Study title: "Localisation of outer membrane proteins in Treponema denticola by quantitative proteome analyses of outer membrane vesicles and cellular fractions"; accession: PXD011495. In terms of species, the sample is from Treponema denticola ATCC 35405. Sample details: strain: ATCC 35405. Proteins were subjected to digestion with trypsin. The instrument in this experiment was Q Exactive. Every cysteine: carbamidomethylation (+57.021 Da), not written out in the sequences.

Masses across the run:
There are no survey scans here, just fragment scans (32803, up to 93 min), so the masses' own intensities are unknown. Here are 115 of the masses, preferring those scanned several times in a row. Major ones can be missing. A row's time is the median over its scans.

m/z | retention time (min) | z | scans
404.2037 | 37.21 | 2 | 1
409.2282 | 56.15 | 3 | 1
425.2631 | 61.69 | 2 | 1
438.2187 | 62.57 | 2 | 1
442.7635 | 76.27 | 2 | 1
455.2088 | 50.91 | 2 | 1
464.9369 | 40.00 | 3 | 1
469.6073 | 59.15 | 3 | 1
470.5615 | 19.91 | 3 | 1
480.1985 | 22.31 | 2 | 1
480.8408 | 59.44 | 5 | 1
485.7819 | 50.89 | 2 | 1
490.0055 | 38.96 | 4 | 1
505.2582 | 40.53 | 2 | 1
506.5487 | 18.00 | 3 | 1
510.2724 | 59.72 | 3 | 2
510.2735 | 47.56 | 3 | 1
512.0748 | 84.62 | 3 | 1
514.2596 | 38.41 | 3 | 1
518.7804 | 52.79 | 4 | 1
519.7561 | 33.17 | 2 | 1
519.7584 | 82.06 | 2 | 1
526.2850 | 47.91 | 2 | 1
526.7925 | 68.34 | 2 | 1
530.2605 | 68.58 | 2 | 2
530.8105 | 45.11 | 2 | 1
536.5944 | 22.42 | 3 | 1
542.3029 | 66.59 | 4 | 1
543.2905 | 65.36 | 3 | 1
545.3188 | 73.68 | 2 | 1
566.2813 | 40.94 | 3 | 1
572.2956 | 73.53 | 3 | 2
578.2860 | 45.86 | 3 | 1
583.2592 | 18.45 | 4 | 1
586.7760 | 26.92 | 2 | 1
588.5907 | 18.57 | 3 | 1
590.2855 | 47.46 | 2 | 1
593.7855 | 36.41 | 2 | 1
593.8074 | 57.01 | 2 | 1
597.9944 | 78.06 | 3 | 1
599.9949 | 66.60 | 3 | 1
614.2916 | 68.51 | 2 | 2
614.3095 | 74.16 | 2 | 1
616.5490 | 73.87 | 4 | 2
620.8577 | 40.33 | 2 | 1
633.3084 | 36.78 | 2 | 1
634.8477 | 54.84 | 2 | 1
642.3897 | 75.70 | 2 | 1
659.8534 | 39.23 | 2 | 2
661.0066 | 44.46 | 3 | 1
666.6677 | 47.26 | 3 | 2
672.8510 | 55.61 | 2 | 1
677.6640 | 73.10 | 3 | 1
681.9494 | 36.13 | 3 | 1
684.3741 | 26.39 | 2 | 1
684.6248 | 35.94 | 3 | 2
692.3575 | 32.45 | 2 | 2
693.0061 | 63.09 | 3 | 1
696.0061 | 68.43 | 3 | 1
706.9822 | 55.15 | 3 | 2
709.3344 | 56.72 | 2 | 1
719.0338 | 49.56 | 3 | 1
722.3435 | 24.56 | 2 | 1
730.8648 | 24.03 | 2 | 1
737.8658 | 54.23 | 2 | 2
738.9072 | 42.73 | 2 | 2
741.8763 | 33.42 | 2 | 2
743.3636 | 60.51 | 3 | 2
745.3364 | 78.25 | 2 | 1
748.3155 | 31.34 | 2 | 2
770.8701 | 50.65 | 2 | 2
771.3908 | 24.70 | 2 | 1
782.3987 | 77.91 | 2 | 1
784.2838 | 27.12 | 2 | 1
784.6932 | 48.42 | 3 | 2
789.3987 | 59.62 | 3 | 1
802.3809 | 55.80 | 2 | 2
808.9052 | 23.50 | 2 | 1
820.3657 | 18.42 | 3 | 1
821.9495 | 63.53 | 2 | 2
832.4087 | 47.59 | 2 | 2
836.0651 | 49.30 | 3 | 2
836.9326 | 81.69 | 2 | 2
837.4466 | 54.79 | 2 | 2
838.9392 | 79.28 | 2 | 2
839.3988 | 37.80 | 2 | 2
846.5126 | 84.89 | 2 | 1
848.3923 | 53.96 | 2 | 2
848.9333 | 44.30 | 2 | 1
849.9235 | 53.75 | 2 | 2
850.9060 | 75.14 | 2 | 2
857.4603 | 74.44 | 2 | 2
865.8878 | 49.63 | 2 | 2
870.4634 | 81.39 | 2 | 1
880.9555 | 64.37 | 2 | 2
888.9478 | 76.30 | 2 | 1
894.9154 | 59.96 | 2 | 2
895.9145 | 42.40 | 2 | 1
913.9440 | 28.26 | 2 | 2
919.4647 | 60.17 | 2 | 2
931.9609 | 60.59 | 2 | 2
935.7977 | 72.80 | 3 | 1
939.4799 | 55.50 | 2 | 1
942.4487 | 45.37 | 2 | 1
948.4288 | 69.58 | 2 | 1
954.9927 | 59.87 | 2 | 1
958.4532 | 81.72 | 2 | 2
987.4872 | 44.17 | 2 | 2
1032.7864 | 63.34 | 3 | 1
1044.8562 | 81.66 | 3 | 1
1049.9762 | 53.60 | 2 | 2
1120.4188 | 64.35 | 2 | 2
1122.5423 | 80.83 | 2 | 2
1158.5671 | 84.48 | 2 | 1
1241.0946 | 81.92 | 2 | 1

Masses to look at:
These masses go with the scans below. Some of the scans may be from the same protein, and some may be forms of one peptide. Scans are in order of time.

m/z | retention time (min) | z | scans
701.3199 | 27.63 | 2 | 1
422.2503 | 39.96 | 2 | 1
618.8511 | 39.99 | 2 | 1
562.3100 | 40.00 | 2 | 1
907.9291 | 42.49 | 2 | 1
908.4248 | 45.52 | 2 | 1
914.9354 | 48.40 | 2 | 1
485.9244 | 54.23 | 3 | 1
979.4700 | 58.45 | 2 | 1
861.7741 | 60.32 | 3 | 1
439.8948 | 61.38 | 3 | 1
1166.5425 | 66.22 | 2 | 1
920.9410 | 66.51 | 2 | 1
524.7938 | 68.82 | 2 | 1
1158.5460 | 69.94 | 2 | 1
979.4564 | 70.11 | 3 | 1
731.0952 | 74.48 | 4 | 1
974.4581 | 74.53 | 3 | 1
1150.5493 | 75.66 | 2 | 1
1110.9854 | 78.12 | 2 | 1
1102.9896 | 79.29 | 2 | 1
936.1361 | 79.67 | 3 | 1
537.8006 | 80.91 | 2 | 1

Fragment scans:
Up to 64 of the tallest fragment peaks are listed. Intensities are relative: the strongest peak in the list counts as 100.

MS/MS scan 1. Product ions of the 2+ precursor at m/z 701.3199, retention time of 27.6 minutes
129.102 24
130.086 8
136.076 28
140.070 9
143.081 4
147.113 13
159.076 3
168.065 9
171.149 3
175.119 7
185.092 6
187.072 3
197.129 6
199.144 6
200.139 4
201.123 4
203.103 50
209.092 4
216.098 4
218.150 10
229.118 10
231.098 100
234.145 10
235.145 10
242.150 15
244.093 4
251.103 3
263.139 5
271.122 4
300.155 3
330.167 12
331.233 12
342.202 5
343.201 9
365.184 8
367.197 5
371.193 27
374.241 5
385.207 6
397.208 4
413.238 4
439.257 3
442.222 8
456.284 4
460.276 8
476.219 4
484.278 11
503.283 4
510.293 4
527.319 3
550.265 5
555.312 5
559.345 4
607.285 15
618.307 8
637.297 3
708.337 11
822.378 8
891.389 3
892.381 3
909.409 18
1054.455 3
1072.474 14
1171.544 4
Explained peaks: 231.098 b2; 203.103 a2; 136.076 imm(Y); 129.102 y1-H2O; 607.285 y6; 1072.474 y10; 147.113 y1; 330.167 b3; 708.337 y7; 229.118 internal EV; 234.145 y2; 235.145 internal VY-CO; 365.184 y3; 130.086 y1-NH3; 822.378 y8; 550.265 y5; 263.139 internal VY; 1171.544 y11; 201.123 internal EV-CO; 476.219 y4-NH3; 216.098 internal NT; 892.381 b9-NH3; 159.076 internal TG; 891.389 b9-H2O; 251.103 internal YS; 1054.455 y10-H2O
Proposed peptide: TEVYSNTGGQMSK - 0.99

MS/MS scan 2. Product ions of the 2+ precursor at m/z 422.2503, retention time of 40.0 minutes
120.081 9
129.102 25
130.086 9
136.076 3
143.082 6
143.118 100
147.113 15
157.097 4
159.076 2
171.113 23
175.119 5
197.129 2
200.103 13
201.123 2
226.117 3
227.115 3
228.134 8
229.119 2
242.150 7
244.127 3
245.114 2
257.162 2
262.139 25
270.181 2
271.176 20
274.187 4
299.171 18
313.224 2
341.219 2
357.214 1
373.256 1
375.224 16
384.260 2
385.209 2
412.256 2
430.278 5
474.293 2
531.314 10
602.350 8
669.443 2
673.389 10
Explained peaks: 143.118 a2; 262.139 y2; 129.102 y1-H2O; 171.113 b2; 299.171 internal AAGV; 375.224 y3; 147.113 y1; 200.103 internal AAG; 531.314 y5; 673.389 y7; 130.086 y1-NH3; 228.134 internal AGV; 602.350 y6; 242.150 b3; 143.082 internal AA; 157.097 internal GV; 244.127 y2-H2O; 229.119 internal ID; 341.219 internal AGVI; 245.114 y2-NH3; 385.209 internal GVID; 474.293 y4; 270.181 internal GVI; 201.123 internal ID-CO; 357.214 y3-H2O
Proposed peptide: GIAAGVIDK - 0.99

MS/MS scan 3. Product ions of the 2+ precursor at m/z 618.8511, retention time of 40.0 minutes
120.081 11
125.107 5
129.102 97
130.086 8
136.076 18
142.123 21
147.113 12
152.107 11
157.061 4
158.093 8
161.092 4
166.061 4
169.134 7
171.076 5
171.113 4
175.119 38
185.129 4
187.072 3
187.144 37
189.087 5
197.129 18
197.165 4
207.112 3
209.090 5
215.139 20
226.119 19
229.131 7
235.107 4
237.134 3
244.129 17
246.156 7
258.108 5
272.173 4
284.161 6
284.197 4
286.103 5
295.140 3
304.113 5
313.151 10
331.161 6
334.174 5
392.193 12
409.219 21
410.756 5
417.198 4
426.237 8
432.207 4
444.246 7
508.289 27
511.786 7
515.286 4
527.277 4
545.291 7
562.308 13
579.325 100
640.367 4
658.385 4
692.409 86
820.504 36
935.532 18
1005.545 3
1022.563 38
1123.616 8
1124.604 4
Explained peaks: 579.325 y5; 692.409 y6; 1022.563 y9; 175.119 y1; 187.144 a2; 820.504 y7; 508.289 y4; 409.219 y3; 215.139 b2; 197.129 b2-H2O; 136.076 imm(Y); 935.532 y8; 244.129 internal DK; 562.308 y10++; 392.193 y3-NH3; 313.151 internal SDK-H2O; 1123.616 y10; 158.093 y1-NH3; 246.156 y2; 229.131 y2-NH3; 511.786 y9++; 545.291 b5; 444.246 internal SDKL; 284.161 b3-H2O; 331.161 internal SDK; 286.103 internal TSD-H2O; 410.756 y7++; 171.076 internal TS-H2O; 304.113 internal TSD; 189.087 internal TS; 334.174 internal AVY; 161.092 internal TS-CO; 284.197 internal LAV; 235.107 internal YA; 640.367 b6-H2O; 527.277 b5-H2O; 417.198 b4; 171.113 internal AV; 432.207 internal TSDK; 185.129 internal LA; 207.112 internal YA-CO; 1005.545 y9-NH3
Proposed peptide: LTSDKLAVYAR - 0.99

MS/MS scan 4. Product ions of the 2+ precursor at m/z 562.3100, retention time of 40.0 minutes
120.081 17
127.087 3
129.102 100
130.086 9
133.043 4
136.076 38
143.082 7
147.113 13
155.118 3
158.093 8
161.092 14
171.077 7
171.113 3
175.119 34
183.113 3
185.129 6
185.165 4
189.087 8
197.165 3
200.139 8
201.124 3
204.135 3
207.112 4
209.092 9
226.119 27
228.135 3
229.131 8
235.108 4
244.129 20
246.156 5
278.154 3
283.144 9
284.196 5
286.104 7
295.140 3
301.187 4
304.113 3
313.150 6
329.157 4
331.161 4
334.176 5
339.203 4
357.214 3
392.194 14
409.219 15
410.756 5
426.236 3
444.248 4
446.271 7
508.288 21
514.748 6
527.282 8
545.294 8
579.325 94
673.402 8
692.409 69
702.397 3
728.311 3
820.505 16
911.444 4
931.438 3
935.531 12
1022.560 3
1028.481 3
Against scan 3, this peptide measures about 113.08 Da lighter. Recurring here: scan 3's y3, y4, y5, y6, y7, y7++, y8 and y9. Shifted by that mass: scan 3's b4 to 304.113 (b3 here).
Explained peaks: 579.325 y5; 692.409 y6; 136.076 imm(Y); 175.119 y1; 508.288 y4; 244.129 internal DK; 820.505 y7; 409.219 y3; 161.092 a2; 392.194 y3-NH3; 935.531 y8; 189.087 b2; 545.294 b5; 527.282 b5-H2O; 158.093 y1-NH3; 229.131 y2-NH3; 171.077 b2-H2O; 286.104 b3-H2O; 313.150 internal SDK-H2O; 185.129 internal LA; 284.196 internal LAV; 246.156 y2; 334.176 internal AVY; 410.756 y7++; 235.108 internal YA; 331.161 internal SDK; 444.248 internal SDKL; 207.112 internal YA-CO; 171.113 internal AV; 304.113 b3; 357.214 internal DKL; 1022.560 y9
Proposed peptide: TSDKLAVYAR - 0.99

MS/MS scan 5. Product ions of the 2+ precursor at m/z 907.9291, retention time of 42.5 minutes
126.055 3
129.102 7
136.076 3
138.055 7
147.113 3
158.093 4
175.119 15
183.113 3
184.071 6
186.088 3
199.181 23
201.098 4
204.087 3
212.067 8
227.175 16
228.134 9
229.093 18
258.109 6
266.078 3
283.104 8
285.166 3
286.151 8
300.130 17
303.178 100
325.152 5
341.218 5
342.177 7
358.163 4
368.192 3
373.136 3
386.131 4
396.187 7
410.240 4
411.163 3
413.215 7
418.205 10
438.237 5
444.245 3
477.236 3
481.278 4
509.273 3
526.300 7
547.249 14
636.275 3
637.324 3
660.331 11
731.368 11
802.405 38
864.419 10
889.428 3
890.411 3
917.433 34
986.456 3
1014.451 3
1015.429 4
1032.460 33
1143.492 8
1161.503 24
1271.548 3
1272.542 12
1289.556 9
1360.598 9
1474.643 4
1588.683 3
Explained peaks: 303.178 y2; 802.405 y7; 917.433 y8; 1032.460 y9; 1161.503 y10; 199.181 a2; 229.093 internal NN; 300.130 internal NNA; 227.175 b2; 175.119 y1; 547.249 y4; 1272.542 y11-NH3; 731.368 y6; 660.331 y5; 418.205 y3; 1360.598 y12; 228.134 internal LN; 1289.556 y11; 1143.492 y10-H2O; 286.151 y2-NH3; 413.215 internal LNNA; 526.300 b5; 342.177 internal LNN; 258.109 internal QE; 341.218 b3; 438.237 b4-NH3; 358.163 internal IED; 1015.429 y9-NH3; 201.098 internal NN-CO; 1474.643 y13; 158.093 y1-NH3; 509.273 b5-NH3; 1271.548 y11-H2O; 1014.451 y9-H2O; 373.136 internal QED; 285.166 y2-H2O; 1588.683 y14; 186.088 internal NA; 636.275 y11-H2O++
Proposed peptide: ILNNAQEDDAAIEDQR - 0.99

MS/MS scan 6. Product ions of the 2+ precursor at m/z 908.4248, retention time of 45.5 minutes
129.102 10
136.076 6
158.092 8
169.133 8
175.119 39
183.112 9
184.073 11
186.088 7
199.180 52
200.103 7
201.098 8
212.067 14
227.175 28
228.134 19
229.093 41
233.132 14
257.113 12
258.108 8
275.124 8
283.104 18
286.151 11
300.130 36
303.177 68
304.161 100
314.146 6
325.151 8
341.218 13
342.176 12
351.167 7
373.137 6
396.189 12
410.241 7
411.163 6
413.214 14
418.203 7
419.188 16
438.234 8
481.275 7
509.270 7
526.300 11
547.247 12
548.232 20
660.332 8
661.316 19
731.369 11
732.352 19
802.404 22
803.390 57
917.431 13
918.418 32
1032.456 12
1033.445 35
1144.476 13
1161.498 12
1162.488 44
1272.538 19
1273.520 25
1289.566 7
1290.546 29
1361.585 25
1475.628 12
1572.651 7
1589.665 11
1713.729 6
Compared with scan 5, this peptide measures about 0.99 Da heavier. The peaks in common include scan 5's b2, b3, b5 and y1. Shifted by that mass: scan 5's y2 to 304.161, y3 to 419.188, y4 to 548.232, y5 to 661.316, y6 to 732.352.
Explained peaks: 304.161 y2; 803.390 y7; 199.180 a2; 1162.488 y10; 229.093 internal NN; 175.119 y1; 300.130 internal NNA; 1033.445 y9; 918.418 y8; 1290.546 y11; 227.175 b2; 1273.520 y11-NH3; 1361.585 y12; 548.232 y4; 732.352 y6; 228.134 internal LN; 1272.538 y11-H2O; 661.316 y5; 419.188 y3; 413.214 internal LNNA; 341.218 b3; 1144.476 y10-H2O; 342.176 internal LNN; 1475.628 y13; 286.151 y2-H2O; 526.300 b5; 1589.665 y14; 258.108 internal QE; 438.234 b4-NH3; 158.092 y1-NH3; 201.098 internal NN-CO; 200.103 internal AQ; 186.088 internal NA; 509.270 b5-NH3; 1572.651 y14-NH3; 373.137 internal QED; 314.146 internal NAQ
Proposed peptide: ILNNAQEDDAAIEDQ(+0.98)R - 0.95

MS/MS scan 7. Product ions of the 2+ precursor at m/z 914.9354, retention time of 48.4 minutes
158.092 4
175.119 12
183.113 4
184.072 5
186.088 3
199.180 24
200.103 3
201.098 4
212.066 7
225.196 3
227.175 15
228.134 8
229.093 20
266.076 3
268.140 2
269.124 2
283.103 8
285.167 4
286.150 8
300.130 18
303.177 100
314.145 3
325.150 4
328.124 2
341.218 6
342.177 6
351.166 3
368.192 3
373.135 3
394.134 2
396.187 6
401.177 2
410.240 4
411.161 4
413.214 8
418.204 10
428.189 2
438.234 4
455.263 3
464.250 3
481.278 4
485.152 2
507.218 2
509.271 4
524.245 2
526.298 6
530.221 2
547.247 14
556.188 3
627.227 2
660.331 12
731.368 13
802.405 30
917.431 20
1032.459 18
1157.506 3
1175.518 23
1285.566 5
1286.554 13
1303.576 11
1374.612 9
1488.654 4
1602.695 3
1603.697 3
Against scan 5, this peptide measures about 14.01 Da heavier. Shared peaks include scan 5's y2, y3, y4, y5, y6, y7, y8 and y9. Shifted by that mass: scan 5's y10 to 1175.518, y11 to 1303.576, y12 to 1374.612, y13 to 1488.654, y14 to 1602.695.
Explained peaks: 303.177 y2; 802.405 y7; 199.180 a2; 1175.518 y10; 917.431 y8; 229.093 internal NN; 300.130 internal NNA; 1032.459 y9; 227.175 b2; 547.247 y4; 1286.554 y11-NH3; 731.368 y6; 175.119 y1; 660.331 y5; 1303.576 y11; 418.204 y3; 1374.612 y12; 286.150 y2-NH3; 228.134 internal LN; 413.214 internal LNNA; 526.298 b5; 341.218 b3; 342.177 internal LNN; 1285.566 y11-H2O; 1488.654 y13; 438.234 b4-NH3; 509.271 b5-NH3; 158.092 y1-NH3; 285.167 y2-H2O; 201.098 internal NN-CO; 373.135 internal EDQ; 200.103 internal AQ; 1603.697 y14 M+1; 186.088 internal NA; 314.145 internal NAQ; 1157.506 y10-H2O; 1602.695 y14; 455.263 b4; 401.177 y3-NH3; 530.221 y4-NH3; 428.189 internal NNAQ
Proposed peptide: ILNNAQE(+14.02)DDAAIEDQR - 0.90

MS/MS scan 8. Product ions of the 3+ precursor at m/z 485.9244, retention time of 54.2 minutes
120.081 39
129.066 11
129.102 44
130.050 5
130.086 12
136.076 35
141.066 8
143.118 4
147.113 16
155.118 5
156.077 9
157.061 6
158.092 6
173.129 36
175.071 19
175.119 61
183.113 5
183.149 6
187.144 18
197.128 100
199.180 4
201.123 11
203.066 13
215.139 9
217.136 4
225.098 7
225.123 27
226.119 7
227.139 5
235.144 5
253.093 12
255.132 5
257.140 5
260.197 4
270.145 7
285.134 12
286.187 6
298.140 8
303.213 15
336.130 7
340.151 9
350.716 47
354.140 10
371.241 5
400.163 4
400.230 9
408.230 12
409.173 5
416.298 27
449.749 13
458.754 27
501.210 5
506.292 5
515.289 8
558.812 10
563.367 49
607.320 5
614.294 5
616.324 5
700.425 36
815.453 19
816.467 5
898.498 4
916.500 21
Explained peaks: 175.119 y1; 563.367 y4; 350.716 y5++; 120.081 imm(F); 173.129 internal SL-CO; 700.425 y5; 225.123 b2-H2O; 458.754 y7++; 416.298 y3; 916.500 y7; 815.453 y6; 303.213 y2; 449.749 y7-H2O++; 285.134 internal HF; 253.093 internal DH; 408.230 y6++; 201.123 internal SL; 558.812 y9++; 354.140 internal TDH; 215.139 a2; 340.151 b3; 298.140 internal LD(-18.01)S; 225.098 internal DH-CO; 336.130 internal TDH-H2O; 158.092 y1-NH3; 286.187 y2-NH3; 409.173 b4-H2O; 183.113 internal SL-H2O; 257.140 internal HF-CO; 607.320 y10++; 506.292 y8-H2O++; 501.210 internal TDHF; 400.163 internal DHF; 898.498 y7-H2O
Proposed peptide: ELD(-18.01)SLTDHFIKR - 0.75; alternatively E(-18.01)LDSLTDHFIKR - 0.10

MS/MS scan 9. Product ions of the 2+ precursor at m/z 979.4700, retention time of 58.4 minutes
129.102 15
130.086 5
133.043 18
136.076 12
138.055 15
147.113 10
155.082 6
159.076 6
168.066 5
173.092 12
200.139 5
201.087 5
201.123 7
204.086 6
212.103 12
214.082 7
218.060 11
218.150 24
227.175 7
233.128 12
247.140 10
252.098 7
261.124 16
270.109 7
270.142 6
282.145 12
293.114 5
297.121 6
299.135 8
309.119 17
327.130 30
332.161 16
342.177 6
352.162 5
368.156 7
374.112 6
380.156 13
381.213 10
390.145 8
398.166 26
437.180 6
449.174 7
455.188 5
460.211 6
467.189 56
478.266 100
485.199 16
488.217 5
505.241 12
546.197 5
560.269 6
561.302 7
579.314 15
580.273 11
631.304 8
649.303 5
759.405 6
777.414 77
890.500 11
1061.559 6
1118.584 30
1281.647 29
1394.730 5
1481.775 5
Explained peaks: 478.266 y4; 777.414 y7; 1118.584 y11; 1281.647 y12; 218.150 y2; 133.043 imm(C(cam)); 332.161 internal PYA; 261.124 internal PY; 579.314 y5; 129.102 y1-H2O; 136.076 imm(Y); 173.092 b2; 233.128 internal PY-CO; 212.103 b3-H2O; 218.060 internal GC; 890.500 y8; 381.213 y3; 147.113 y1; 390.145 b4; 631.304 internal PTTPYA; 201.123 y2-NH3; 561.302 y5-H2O; 1061.559 y10; 560.269 internal PTTPY; 759.405 y7-H2O; 155.082 b2-H2O; 159.076 internal TG; 342.177 internal GGNL; 130.086 y1-NH3; 546.197 b6-H2O; 1394.730 y13; 1481.775 y14; 200.139 y2-H2O
Proposed peptide: ATGCSSIYGGNLPTTPYAK - 0.99

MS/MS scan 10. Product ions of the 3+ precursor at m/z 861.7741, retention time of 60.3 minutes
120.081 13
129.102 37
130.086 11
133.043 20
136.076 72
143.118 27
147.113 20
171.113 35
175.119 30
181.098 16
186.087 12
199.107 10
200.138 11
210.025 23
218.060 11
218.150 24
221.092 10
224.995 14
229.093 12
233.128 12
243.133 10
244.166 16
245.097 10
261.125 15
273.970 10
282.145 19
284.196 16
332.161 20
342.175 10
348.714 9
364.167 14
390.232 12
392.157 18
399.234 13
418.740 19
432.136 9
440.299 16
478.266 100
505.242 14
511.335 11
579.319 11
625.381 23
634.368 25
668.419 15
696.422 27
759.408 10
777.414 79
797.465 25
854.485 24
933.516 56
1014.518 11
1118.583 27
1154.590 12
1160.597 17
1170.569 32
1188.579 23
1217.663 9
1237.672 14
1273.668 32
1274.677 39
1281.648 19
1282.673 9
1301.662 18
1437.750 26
Explained peaks: 136.076 imm(Y); 933.516 y8; 1274.677 y12; 171.113 b2; 175.119 y1; 143.118 a2; 1437.750 y13; 634.368 y5; 133.043 imm(C(cam)); 332.161 internal PYA; 392.157 internal YGGN; 284.196 b3; 229.093 internal GGN; 342.175 internal GGNL; 1217.663 y11
Proposed peptide: AVIANATGCSSIYGGNLPTTPYAKR via the M+1 peak - 0.90

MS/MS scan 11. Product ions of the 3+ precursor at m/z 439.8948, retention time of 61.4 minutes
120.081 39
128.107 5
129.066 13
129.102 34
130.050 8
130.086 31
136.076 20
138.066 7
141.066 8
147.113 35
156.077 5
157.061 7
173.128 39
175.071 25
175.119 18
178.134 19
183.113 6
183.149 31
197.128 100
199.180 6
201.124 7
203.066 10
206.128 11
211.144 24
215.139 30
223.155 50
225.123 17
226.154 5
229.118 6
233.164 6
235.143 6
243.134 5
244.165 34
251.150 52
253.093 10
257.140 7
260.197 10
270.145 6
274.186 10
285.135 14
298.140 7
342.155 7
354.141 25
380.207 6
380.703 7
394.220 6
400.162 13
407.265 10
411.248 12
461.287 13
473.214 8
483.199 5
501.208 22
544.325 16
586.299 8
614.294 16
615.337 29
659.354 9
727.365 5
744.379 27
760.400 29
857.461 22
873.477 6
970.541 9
Explained peaks: 120.081 imm(F); 147.113 y1; 129.102 y1-H2O; 130.086 y1-NH3; 215.139 a2; 760.400 y6; 354.141 internal TDH; 501.208 internal TDHF; 225.123 b2-H2O; 544.325 y4; 400.162 internal DHF; 407.265 y3; 260.197 y2; 659.354 y5; 586.299 y10-NH3++; 380.703 y6++; 873.477 y7; 243.134 b2
Proposed peptide: ELDSLTDHFIK - 0.99

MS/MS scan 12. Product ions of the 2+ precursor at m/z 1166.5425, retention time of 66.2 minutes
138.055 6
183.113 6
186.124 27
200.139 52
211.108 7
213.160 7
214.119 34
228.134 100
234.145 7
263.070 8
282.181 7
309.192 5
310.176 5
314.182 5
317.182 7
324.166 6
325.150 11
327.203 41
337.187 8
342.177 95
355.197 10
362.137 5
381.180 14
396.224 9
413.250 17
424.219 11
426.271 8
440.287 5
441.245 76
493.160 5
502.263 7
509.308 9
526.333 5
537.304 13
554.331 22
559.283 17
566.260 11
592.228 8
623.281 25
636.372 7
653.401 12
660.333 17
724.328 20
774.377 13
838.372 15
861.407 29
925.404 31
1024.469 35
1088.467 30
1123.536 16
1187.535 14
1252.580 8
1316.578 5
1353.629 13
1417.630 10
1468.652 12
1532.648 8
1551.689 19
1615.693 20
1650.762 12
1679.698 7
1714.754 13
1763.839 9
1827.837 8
Explained peaks: 228.134 b2; 342.177 b3; 441.245 b4; 200.139 a2; 327.203 internal INV; 1024.469 y10-CH4SO; 214.119 internal NV; 925.404 y9; 1088.467 y10; 861.407 y9-CH4SO; 186.124 internal NV-CO; 623.281 y6; 554.331 b5; 1615.693 y15-CH4SO; 724.328 y7; 413.250 a4; 660.333 y7-CH4SO; 559.283 y6-CH4SO; 1123.536 y11-CH4SO; 838.372 y8; 381.180 y3; 1187.535 y11; 1714.754 y16-CH4SO; 1353.629 y13-CH4SO; 774.377 y8-CH4SO; 537.304 b5-NH3; 1468.652 y14-CH4SO; 653.401 b6; 325.150 b3-NH3; 424.219 b4-NH3; 566.260 y5; 1417.630 y13; 1252.580 y12-CH4SO; 1827.837 y17-CH4SO; 263.070 internal M(+15.99)D; 426.271 internal NVLV; 1532.648 y14; 636.372 b6-NH3; 211.108 b2-NH3; 234.145 y2; 502.263 y5-CH4SO; 317.182 y3-CH4SO; 213.160 internal VL; 1679.698 y15; 324.166 b3-H2O; 362.137 internal VM(+15.99)D; 526.333 a5; 1316.578 y12; 440.287 internal INVL; 314.182 a3; 493.160 internal M(+15.99)DTE
Proposed peptide: NINVLVM(+15.99)DTEVYSNTGGQM(+15.99)SK - 0.99

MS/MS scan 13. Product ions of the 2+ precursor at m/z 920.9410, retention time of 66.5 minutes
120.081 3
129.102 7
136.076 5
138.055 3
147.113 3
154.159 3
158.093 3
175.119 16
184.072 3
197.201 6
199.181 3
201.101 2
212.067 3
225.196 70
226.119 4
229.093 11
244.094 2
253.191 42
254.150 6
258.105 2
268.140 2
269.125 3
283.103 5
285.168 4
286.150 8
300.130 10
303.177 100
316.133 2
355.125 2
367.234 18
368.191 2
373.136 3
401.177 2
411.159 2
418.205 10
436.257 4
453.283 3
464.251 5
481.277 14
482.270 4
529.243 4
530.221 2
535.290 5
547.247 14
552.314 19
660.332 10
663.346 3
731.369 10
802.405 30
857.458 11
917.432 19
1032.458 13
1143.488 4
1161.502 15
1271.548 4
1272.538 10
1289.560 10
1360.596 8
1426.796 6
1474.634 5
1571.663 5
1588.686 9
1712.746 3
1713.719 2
Relative to scan 5, this peptide measures about 26.02 Da heavier. Shared peaks include scan 5's y7, y8, y9, y10, y11, y12, y13 and y14. Moved by the same mass: scan 5's b3 to 367.234, b5 to 552.314.
Explained peaks: 303.177 y2; 225.196 a2; 253.191 b2; 802.405 y7; 552.314 b5; 917.432 y8; 367.234 b3; 175.119 y1; 1161.502 y10; 547.247 y4; 481.277 b4; 1032.458 y9; 229.093 internal NN; 1272.538 y11-NH3; 300.130 internal NNA; 418.205 y3; 1289.560 y11; 660.332 y5; 731.369 y6; 1588.686 y14; 1360.596 y12; 286.150 y2-NH3; 1571.663 y14-NH3; 464.251 b4-NH3; 1474.634 y13; 535.290 b5-NH3; 1143.488 y10-H2O; 1271.548 y11-H2O; 285.168 y2-H2O; 453.283 a4; 373.136 internal QED; 158.093 y1-NH3; 663.346 b6-NH3; 355.125 internal QED-H2O; 530.221 y4-NH3; 401.177 y3-NH3; 244.094 internal DQ
Proposed peptide: (+26.02)-ILNNAQEDDAAIEDQR - 0.70

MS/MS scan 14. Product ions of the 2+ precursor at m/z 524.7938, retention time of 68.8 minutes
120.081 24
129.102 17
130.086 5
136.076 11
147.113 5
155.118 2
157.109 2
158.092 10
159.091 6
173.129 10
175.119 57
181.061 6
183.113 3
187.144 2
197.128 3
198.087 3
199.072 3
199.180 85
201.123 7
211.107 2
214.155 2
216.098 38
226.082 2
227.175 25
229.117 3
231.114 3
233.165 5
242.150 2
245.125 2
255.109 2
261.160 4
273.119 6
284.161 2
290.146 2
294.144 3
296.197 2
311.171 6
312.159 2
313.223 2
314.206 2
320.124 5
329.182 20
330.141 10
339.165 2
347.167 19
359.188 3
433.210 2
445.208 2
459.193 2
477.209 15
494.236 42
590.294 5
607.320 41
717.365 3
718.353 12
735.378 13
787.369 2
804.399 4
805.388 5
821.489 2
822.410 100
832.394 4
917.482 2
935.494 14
Explained peaks: 822.410 y7; 199.180 a2; 175.119 y1; 494.236 y4; 607.320 y5; 216.098 internal SQ; 227.175 b2; 120.081 imm(F); 329.182 internal LSQ; 347.167 y3; 477.209 y4-NH3; 935.494 y8; 735.378 y6; 718.353 y6-NH3; 173.129 internal LS-CO; 330.141 y3-NH3; 158.092 y1-NH3; 201.123 internal LS; 311.171 internal LSQ-H2O; 273.119 y2-NH3; 233.165 internal LF-CO; 320.124 internal FGD; 805.388 y7-NH3; 590.294 y5-NH3; 804.399 y7-H2O; 261.160 internal LF; 198.087 internal SQ-H2O; 359.188 y6-H2O++; 183.113 internal LS-H2O; 717.365 y6-H2O; 242.150 internal QL; 290.146 y2; 214.155 internal QL-CO; 296.197 b3-H2O; 314.206 b3; 433.210 internal LFGD; 157.109 y1-H2O; 917.482 y8-H2O
Proposed peptide: LLSQLFGDR - 0.99

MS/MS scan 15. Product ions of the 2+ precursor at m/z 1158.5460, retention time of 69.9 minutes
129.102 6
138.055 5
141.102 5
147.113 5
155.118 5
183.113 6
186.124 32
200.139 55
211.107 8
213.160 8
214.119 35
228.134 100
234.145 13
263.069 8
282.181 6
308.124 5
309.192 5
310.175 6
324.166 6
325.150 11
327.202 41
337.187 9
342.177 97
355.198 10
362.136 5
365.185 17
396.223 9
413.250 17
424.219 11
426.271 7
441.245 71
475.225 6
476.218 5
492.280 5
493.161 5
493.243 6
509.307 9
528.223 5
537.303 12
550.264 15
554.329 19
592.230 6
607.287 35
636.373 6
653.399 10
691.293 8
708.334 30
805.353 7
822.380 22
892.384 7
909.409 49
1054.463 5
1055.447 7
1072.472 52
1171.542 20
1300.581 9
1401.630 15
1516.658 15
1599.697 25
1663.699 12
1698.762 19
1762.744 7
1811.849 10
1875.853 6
Relative to scan 12, the neutral mass is about 15.99 Da lighter. Shared peaks include scan 12's b2, b3, b4, b5, b6 and y2. Shifted by that mass: that scan's y3 to 365.185, y5 to 550.264, y6 to 607.287, y7 to 708.334, y8 to 822.380.
Explained peaks: 228.134 b2; 342.177 b3; 441.245 b4; 200.139 a2; 1072.472 y10; 909.409 y9; 327.202 internal INV; 607.287 y6; 214.119 internal NV; 186.124 internal NV-CO; 708.334 y7; 1599.697 y15-CH4SO; 822.380 y8; 1171.542 y11; 554.329 b5; 1698.762 y16-CH4SO; 413.250 a4; 365.185 y3; 1401.630 y13; 1516.658 y14; 550.264 y5; 234.145 y2; 537.303 b5-NH3; 1663.699 y15; 325.150 b3-NH3; 424.219 b4-NH3; 1811.849 y17-CH4SO; 653.399 b6; 1300.581 y12; 211.107 b2-NH3; 263.069 internal M(+15.99)D; 213.160 internal VL; 426.271 internal NVLV; 892.384 y9-NH3; 1055.447 y10-NH3; 805.353 y8-NH3; 129.102 y1-H2O; 636.373 b6-NH3; 475.225 internal LVM(+15.99)D; 324.166 b3-H2O; 1875.853 y17; 493.243 y4; 493.161 internal M(+15.99)DTE; 476.218 y4-NH3; 147.113 y1; 362.136 internal VM(+15.99)D; 1054.463 y10-H2O; 528.223 y10-NH3++
Proposed peptide: NINVLVM(+15.99)DTEVYSNTGGQMSK - 0.99

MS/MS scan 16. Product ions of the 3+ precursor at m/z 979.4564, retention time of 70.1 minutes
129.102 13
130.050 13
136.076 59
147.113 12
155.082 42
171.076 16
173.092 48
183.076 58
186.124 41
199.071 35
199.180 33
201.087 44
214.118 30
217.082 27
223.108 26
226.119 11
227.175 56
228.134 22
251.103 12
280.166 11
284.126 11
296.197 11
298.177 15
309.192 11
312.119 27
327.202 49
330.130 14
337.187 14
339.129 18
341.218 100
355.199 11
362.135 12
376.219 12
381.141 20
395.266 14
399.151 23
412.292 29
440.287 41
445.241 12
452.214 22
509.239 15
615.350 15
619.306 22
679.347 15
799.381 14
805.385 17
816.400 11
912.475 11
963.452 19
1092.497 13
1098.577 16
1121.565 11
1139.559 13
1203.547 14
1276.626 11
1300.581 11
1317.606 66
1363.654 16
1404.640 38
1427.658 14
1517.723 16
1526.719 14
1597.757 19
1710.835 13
Explained peaks: 136.076 imm(Y); 183.076 b2-H2O; 173.092 a2; 201.087 b2; 312.119 b3-H2O; 399.151 b4-H2O; 1597.757 y14-CH4SO; 1363.654 y12-CH4SO; 298.177 internal PSI; 615.350 y6-CH4SO; 679.347 y6; 509.239 y4; 1203.547 y10; 1427.658 y12; 1526.719 y13-CH4SO; 799.381 y7-NH3; 330.130 b3; 129.102 y1-H2O; 1139.559 y10-CH4SO; 1710.835 y15-CH4SO; 445.241 y4-CH4SO; 147.113 y1; 355.199 internal GPSI; 1121.565 y20++; 816.400 y7; 280.166 internal PSI-H2O; 1276.626 y11-CH4SO
Proposed peptide: EAESYDGPSIIIAYSHCINHGINM(+15.99)TK - 0.90

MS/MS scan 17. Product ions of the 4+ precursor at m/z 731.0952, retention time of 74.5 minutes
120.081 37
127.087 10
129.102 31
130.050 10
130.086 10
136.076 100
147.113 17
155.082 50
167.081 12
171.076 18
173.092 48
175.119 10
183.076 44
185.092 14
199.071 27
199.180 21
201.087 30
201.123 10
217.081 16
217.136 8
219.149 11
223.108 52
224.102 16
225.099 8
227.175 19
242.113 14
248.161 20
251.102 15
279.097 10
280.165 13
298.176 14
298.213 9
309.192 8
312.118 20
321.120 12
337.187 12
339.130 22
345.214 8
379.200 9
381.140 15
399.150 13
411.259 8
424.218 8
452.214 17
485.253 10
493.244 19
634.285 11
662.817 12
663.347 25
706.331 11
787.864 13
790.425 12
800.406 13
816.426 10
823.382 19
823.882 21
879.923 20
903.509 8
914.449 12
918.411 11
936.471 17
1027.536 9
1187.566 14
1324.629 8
Explained peaks: 136.076 imm(Y); 223.108 internal SY-CO; 155.082 internal GP; 173.092 a2; 183.076 b2-H2O; 129.102 y1-H2O; 201.087 b2; 199.071 internal ES-H2O; 663.347 y6; 823.882 y14++ M+1; 199.180 internal II-CO; 879.923 y15++; 248.161 y2; 312.118 b3-H2O; 493.244 y4; 823.382 y14++; 227.175 internal II; 147.113 y1; 936.471 y16++; 217.081 internal ES; 224.102 internal GPS-H2O; 251.102 internal SY; 1187.566 y10; 298.176 internal PSI; 185.092 internal PS; 242.113 internal GPS; 399.150 b4-H2O; 787.864 y13++; 800.406 y7; 280.165 internal PSI-H2O; 914.449 y8; 662.817 y11++; 167.081 internal PS-H2O; 706.331 y12++; 127.087 internal GP-CO; 201.123 internal SI; 279.097 internal YD; 130.086 y1-NH3; 1027.536 y9; 379.200 y3; 298.213 internal IIA; 1324.629 y11; 225.099 internal SH; 411.259 internal PSII
Proposed peptide: EAESYDGPSIIIAYSHCINHGINMTK via the M+1 peak - 0.99

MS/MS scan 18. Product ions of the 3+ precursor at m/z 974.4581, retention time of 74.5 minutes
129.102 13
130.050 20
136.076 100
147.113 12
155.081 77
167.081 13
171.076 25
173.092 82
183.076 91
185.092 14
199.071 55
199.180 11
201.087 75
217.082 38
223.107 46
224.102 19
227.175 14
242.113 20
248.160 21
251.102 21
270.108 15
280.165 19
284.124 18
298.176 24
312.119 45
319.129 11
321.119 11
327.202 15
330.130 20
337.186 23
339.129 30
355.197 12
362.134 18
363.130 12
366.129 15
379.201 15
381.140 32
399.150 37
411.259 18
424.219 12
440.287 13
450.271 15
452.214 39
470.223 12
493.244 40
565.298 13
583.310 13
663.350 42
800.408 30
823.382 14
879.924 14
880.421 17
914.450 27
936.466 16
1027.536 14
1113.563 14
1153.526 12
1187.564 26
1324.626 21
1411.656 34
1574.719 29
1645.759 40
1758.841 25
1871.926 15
Explained peaks: 136.076 imm(Y); 183.076 b2-H2O; 173.092 a2; 155.081 internal GP; 201.087 b2; 199.071 internal ES-H2O; 223.107 internal SY-CO; 312.119 b3-H2O; 663.350 y6; 493.244 y4; 1645.759 y14; 217.082 internal ES; 399.150 b4-H2O; 1411.656 y12; 800.408 y7; 1574.719 y13; 914.450 y8; 1187.564 y10; 1758.841 y15; 298.176 internal PSI; 1324.626 y11; 248.160 y2; 251.102 internal SY; 242.113 internal GPS; 330.130 b3; 224.102 internal GPS-H2O; 280.165 internal PSI-H2O; 411.259 internal PSII; 880.421 y15++ M+1; 936.466 y16++; 366.129 internal SYD; 1871.926 y16; 270.108 internal DGP; 379.201 y3; 227.175 internal II; 185.092 internal PS; 823.382 y14++; 879.924 y15++; 1027.536 y9; 1113.563 y20++; 167.081 internal PS-H2O; 129.102 y1-H2O; 147.113 y1; 355.197 internal GPSI; 199.180 internal II-CO
Proposed peptide: EAESYDGPSIIIAYSHCINHGINMTK via the M+1 peak - 0.99

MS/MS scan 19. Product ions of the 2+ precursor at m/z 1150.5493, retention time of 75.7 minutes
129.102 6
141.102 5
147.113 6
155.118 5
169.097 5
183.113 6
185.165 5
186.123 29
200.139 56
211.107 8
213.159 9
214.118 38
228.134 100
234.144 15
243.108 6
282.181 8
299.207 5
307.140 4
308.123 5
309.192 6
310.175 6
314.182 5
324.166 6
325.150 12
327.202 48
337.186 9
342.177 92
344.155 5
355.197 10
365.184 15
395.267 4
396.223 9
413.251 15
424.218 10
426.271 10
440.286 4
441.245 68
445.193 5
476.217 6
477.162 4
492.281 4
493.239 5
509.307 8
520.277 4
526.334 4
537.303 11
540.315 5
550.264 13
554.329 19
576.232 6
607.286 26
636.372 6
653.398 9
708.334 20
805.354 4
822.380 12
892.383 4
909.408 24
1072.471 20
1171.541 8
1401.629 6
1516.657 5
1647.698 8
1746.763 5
Compared with scan 15, the neutral mass is about 15.99 Da lighter. Shared peaks include scan 15's y6, y7, y8, y9, y10, y11, y13 and y14. Moved by the same mass: that scan's y15 to 1647.698.
Explained peaks: 228.134 b2; 342.177 b3; 441.245 b4; 200.139 a2; 327.202 internal INV; 214.118 internal NV; 186.123 internal NV-CO; 607.286 y6; 909.408 y9; 708.334 y7; 1072.471 y10; 554.329 b5; 413.251 a4; 365.184 y3; 234.144 y2; 550.264 y5; 325.150 b3-NH3; 822.380 y8; 537.303 b5-NH3; 424.218 b4-NH3; 426.271 internal NVLV; 653.398 b6; 213.159 internal VL; 211.107 b2-NH3; 1171.541 y11; 1647.698 y15; 243.108 internal GGQ; 324.166 b3-H2O; 636.372 b6-NH3; 476.217 y4-NH3; 147.113 y1; 1401.629 y13; 129.102 y1-H2O; 445.193 internal DTEV; 493.239 y4; 185.165 internal VL-CO; 1516.657 y14; 1746.763 y16; 344.155 internal TGGQ; 314.182 a3; 892.383 y9-NH3; 440.286 internal INVL; 477.162 internal MDTE; 526.334 a5; 805.354 y8-NH3
Proposed peptide: NINVLVMDTEVYSNTGGQMSK - 0.99

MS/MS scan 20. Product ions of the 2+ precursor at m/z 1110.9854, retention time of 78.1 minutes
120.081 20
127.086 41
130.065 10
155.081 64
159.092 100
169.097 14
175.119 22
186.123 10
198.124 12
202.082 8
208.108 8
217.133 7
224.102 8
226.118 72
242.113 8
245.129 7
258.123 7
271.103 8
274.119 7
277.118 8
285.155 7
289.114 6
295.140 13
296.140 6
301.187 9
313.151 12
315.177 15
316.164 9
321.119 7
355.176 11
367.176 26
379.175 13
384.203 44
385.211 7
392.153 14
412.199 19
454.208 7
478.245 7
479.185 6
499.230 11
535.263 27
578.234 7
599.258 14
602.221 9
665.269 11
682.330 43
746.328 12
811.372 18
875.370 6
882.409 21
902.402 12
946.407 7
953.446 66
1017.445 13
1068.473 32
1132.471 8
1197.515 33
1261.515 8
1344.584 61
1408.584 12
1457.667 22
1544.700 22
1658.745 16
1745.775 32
Explained peaks: 159.092 imm(W); 226.118 b3; 953.446 y9-CH4SO; 155.081 b2; 1344.584 y12-CH4SO; 384.203 a4; 682.330 y6-CH4SO; 127.086 a2; 1197.515 y11-CH4SO; 1745.775 y16-CH4SO; 1068.473 y10-CH4SO; 535.263 y5-CH4SO; 1457.667 y13-CH4SO; 1544.700 y14-CH4SO; 175.119 y1; 882.409 y8-CH4SO; 120.081 imm(F); 412.199 b4; 811.372 y7-CH4SO; 1658.745 y15-CH4SO; 315.177 y3-CH4SO; 599.258 y5; 1017.445 y9; 379.175 y3; 746.328 y6; 1408.584 y12; 198.124 a3; 355.176 internal PAW; 499.230 b5; 1132.471 y10; 1261.515 y11; 208.108 b3-H2O; 271.103 internal SNS-H2O; 946.407 y8; 875.370 y7; 289.114 internal SNS
Proposed peptide: GPAWSNSLFEDAAEFGYGM(+15.99)R - 0.99

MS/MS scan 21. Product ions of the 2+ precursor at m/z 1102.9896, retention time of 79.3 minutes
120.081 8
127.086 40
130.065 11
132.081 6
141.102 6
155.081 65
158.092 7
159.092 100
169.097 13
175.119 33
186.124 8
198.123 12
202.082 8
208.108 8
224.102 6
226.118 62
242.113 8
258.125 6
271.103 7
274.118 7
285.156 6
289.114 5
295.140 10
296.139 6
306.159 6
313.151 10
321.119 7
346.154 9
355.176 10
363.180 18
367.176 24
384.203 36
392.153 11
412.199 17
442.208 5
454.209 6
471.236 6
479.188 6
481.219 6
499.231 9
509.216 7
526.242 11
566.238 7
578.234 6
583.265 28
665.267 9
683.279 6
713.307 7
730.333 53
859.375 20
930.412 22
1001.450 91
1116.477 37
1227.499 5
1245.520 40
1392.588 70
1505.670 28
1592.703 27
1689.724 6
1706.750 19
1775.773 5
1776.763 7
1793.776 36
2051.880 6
Compared with scan 20, the neutral mass is about 15.99 Da lighter. Recurring here: scan 20's b2, b3, b4, b5 and y1. Moved by the same mass: that scan's y3 to 363.180, y5 to 583.265, y6 to 730.333, y7 to 859.375, y8 to 930.412.
Explained peaks: 159.092 imm(W); 1001.450 y9; 1392.588 y12; 155.081 b2; 226.118 b3; 730.333 y6; 127.086 a2; 1245.520 y11; 1116.477 y10; 1793.776 y16; 384.203 a4; 175.119 y1; 1505.670 y13; 583.265 y5; 1592.703 y14; 930.412 y8; 859.375 y7; 1706.750 y15; 363.180 y3; 412.199 b4; 169.097 internal PA; 198.123 a3; 526.242 y4; 355.176 internal PAW; 346.154 y3-NH3; 499.231 b5; 202.082 internal SN; 120.081 imm(F); 208.108 b3-H2O; 271.103 internal SNS-H2O; 566.238 y5-NH3; 1776.763 y16-NH3; 158.092 y1-NH3; 509.216 y4-NH3; 713.307 y6-NH3; 274.118 internal WS; 1689.724 y15-NH3; 141.102 internal PA-CO; 481.219 b5-H2O; 258.125 internal AW; 683.279 b7-NH3; 306.159 y2; 471.236 a5; 1227.499 y11-H2O; 289.114 internal SNS; 1775.773 y16-H2O; 442.208 internal PAWS
Proposed peptide: GPAWSNSLFEDAAEFGYGMR - 0.99

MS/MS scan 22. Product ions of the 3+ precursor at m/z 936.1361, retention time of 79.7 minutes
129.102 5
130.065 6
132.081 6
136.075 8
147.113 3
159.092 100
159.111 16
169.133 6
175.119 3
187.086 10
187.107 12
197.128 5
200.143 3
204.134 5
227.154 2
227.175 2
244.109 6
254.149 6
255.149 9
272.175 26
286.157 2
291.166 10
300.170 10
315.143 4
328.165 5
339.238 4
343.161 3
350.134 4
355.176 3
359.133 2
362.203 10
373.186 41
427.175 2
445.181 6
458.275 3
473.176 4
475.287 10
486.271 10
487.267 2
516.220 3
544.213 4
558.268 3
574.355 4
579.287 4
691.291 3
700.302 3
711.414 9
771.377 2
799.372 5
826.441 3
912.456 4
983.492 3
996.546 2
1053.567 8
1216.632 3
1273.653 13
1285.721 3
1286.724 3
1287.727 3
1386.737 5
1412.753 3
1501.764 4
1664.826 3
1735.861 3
Explained peaks: 159.092 imm(W); 373.186 b3; 272.175 internal WI-CO; 159.111 a2; 1273.653 y13; 187.107 b2; 291.166 y3; 486.271 b4; 300.170 internal WI; 475.287 y5; 362.203 y4; 711.414 y7; 136.075 imm(Y); 1053.567 y11; 244.109 internal GW; 204.134 y2; 129.102 y1-H2O; 1386.737 y14; 574.355 y6; 1501.764 y15; 350.134 internal AYD; 315.143 internal GWA; 1216.632 y12; 458.275 a4; 343.161 internal LGGD; 147.113 y1; 1664.826 y16; 826.441 y8; 1735.861 y17; 355.176 b3-H2O; 996.546 y10; 227.175 internal IL; 359.133 internal DGW; 286.157 internal VW
Proposed peptide: SVWILGGDGWAYDIGYGGLDHVLASGK - 0.99

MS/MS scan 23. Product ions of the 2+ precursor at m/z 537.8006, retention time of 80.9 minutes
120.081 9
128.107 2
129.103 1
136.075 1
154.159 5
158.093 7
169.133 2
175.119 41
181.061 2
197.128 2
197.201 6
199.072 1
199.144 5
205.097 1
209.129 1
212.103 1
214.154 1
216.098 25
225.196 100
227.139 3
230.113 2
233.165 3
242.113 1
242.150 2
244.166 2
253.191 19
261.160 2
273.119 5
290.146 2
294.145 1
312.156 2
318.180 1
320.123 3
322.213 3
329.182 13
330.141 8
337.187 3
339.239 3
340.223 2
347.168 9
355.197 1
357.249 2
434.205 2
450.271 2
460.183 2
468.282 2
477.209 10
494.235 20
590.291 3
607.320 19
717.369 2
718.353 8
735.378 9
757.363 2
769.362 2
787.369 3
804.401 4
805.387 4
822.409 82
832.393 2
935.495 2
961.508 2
Relative to scan 14, this peptide measures about 26.01 Da heavier. Recurring here: that scan's y1, y2, y3, y4, y5, y6, y7 and y8. Shifted by that mass: scan 14's b2 to 253.191, b3 to 340.223.
Explained peaks: 225.196 a2; 822.409 y7; 175.119 y1; 216.098 internal SQ; 494.235 y4; 607.320 y5; 253.191 b2; 329.182 internal LSQ; 477.209 y4-NH3; 347.168 y3; 735.378 y6; 120.081 imm(F); 330.141 y3-NH3; 718.353 y6-NH3; 158.093 y1-NH3; 273.119 y2-NH3; 805.387 y7-NH3; 804.401 y7-H2O; 590.291 y5-NH3; 320.123 internal FGD; 233.165 internal LF-CO; 322.213 b3-H2O; 340.223 b3; 717.369 y6-H2O; 468.282 b4; 261.160 internal LF; 450.271 b4-H2O; 935.495 y8; 290.146 y2; 242.150 internal QL; 205.097 internal FG; 214.154 internal QL-CO; 318.180 internal LFG
Proposed peptide: (+26.02)-LLSQLFGDR - 0.85

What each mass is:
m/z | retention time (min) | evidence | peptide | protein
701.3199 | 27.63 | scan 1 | TEVYSNTGGQMSK | Pyruvate ferredoxin/flavodoxin oxidoreductase family protein (Q73PY0)
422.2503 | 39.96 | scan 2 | GIAAGVIDK | Pyruvate ferredoxin/flavodoxin oxidoreductase family protein (Q73PY0)
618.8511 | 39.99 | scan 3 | LTSDKLAVYAR | Pyruvate ferredoxin/flavodoxin oxidoreductase family protein (Q73PY0)
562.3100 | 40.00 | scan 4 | TSDKLAVYAR | Pyruvate ferredoxin/flavodoxin oxidoreductase family protein (Q73PY0)
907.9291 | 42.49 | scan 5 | ILNNAQEDDAAIEDQR | Pyruvate ferredoxin/flavodoxin oxidoreductase family protein (Q73PY0)
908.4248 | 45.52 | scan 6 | ILNNAQEDDAAIEDQ(+0.98)R | Pyruvate ferredoxin/flavodoxin oxidoreductase family protein (Q73PY0)
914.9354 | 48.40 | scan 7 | ILNNAQE(+14.02)DDAAIEDQR | Pyruvate ferredoxin/flavodoxin oxidoreductase family protein (Q73PY0)
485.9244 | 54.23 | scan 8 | ELD(-18.01)SLTDHFIKR (site uncertain) | Pyruvate ferredoxin/flavodoxin oxidoreductase family protein (Q73PY0)
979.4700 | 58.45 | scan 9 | ATGCSSIYGGNLPTTPYAK | Pyruvate ferredoxin/flavodoxin oxidoreductase family protein (Q73PY0)
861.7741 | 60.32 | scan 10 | AVIANATGCSSIYGGNLPTTPYAKR via the M+1 peak | Pyruvate ferredoxin/flavodoxin oxidoreductase family protein (Q73PY0)
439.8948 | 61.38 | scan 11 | ELDSLTDHFIK | Pyruvate ferredoxin/flavodoxin oxidoreductase family protein (Q73PY0)
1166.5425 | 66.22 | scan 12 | NINVLVM(+15.99)DTEVYSNTGGQM(+15.99)SK | Pyruvate ferredoxin/flavodoxin oxidoreductase family protein (Q73PY0)
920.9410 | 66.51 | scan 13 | (+26.02)-ILNNAQEDDAAIEDQR (uncertain) | Pyruvate ferredoxin/flavodoxin oxidoreductase family protein (Q73PY0), if the peptide is right
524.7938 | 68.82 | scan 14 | LLSQLFGDR | Pyruvate ferredoxin/flavodoxin oxidoreductase family protein (Q73PY0)
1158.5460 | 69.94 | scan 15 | NINVLVM(+15.99)DTEVYSNTGGQMSK | Pyruvate ferredoxin/flavodoxin oxidoreductase family protein (Q73PY0)
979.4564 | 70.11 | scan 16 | EAESYDGPSIIIAYSHCINHGINM(+15.99)TK | Pyruvate ferredoxin/flavodoxin oxidoreductase family protein (Q73PY0)
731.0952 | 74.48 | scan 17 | EAESYDGPSIIIAYSHCINHGINMTK via the M+1 peak | Pyruvate ferredoxin/flavodoxin oxidoreductase family protein (Q73PY0)
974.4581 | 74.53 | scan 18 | EAESYDGPSIIIAYSHCINHGINMTK via the M+1 peak | Pyruvate ferredoxin/flavodoxin oxidoreductase family protein (Q73PY0)
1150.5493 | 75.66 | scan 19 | NINVLVMDTEVYSNTGGQMSK | Pyruvate ferredoxin/flavodoxin oxidoreductase family protein (Q73PY0)
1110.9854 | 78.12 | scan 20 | GPAWSNSLFEDAAEFGYGM(+15.99)R | Pyruvate ferredoxin/flavodoxin oxidoreductase family protein (Q73PY0)
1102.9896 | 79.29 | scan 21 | GPAWSNSLFEDAAEFGYGMR | Pyruvate ferredoxin/flavodoxin oxidoreductase family protein (Q73PY0)
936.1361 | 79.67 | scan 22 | SVWILGGDGWAYDIGYGGLDHVLASGK | Pyruvate ferredoxin/flavodoxin oxidoreductase family protein (Q73PY0)
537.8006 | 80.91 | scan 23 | (+26.02)-LLSQLFGDR | Pyruvate ferredoxin/flavodoxin oxidoreductase family protein (Q73PY0)

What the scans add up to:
- Scans 1, 2, 3, 4, 5, 6, 7, 8, 9, 10, 11, 12, 14, 15, 16, 17, 18, 19, 20, 21, 22 and 23: 14 peptides of Pyruvate ferredoxin/flavodoxin oxidoreductase family protein (TDE_0665, Q73PY0). These scans cover residues 839-872, 877-907, 917-941, 961-1020 and 1072-1097 of its 1186 residues. Scan 13 may belong here too.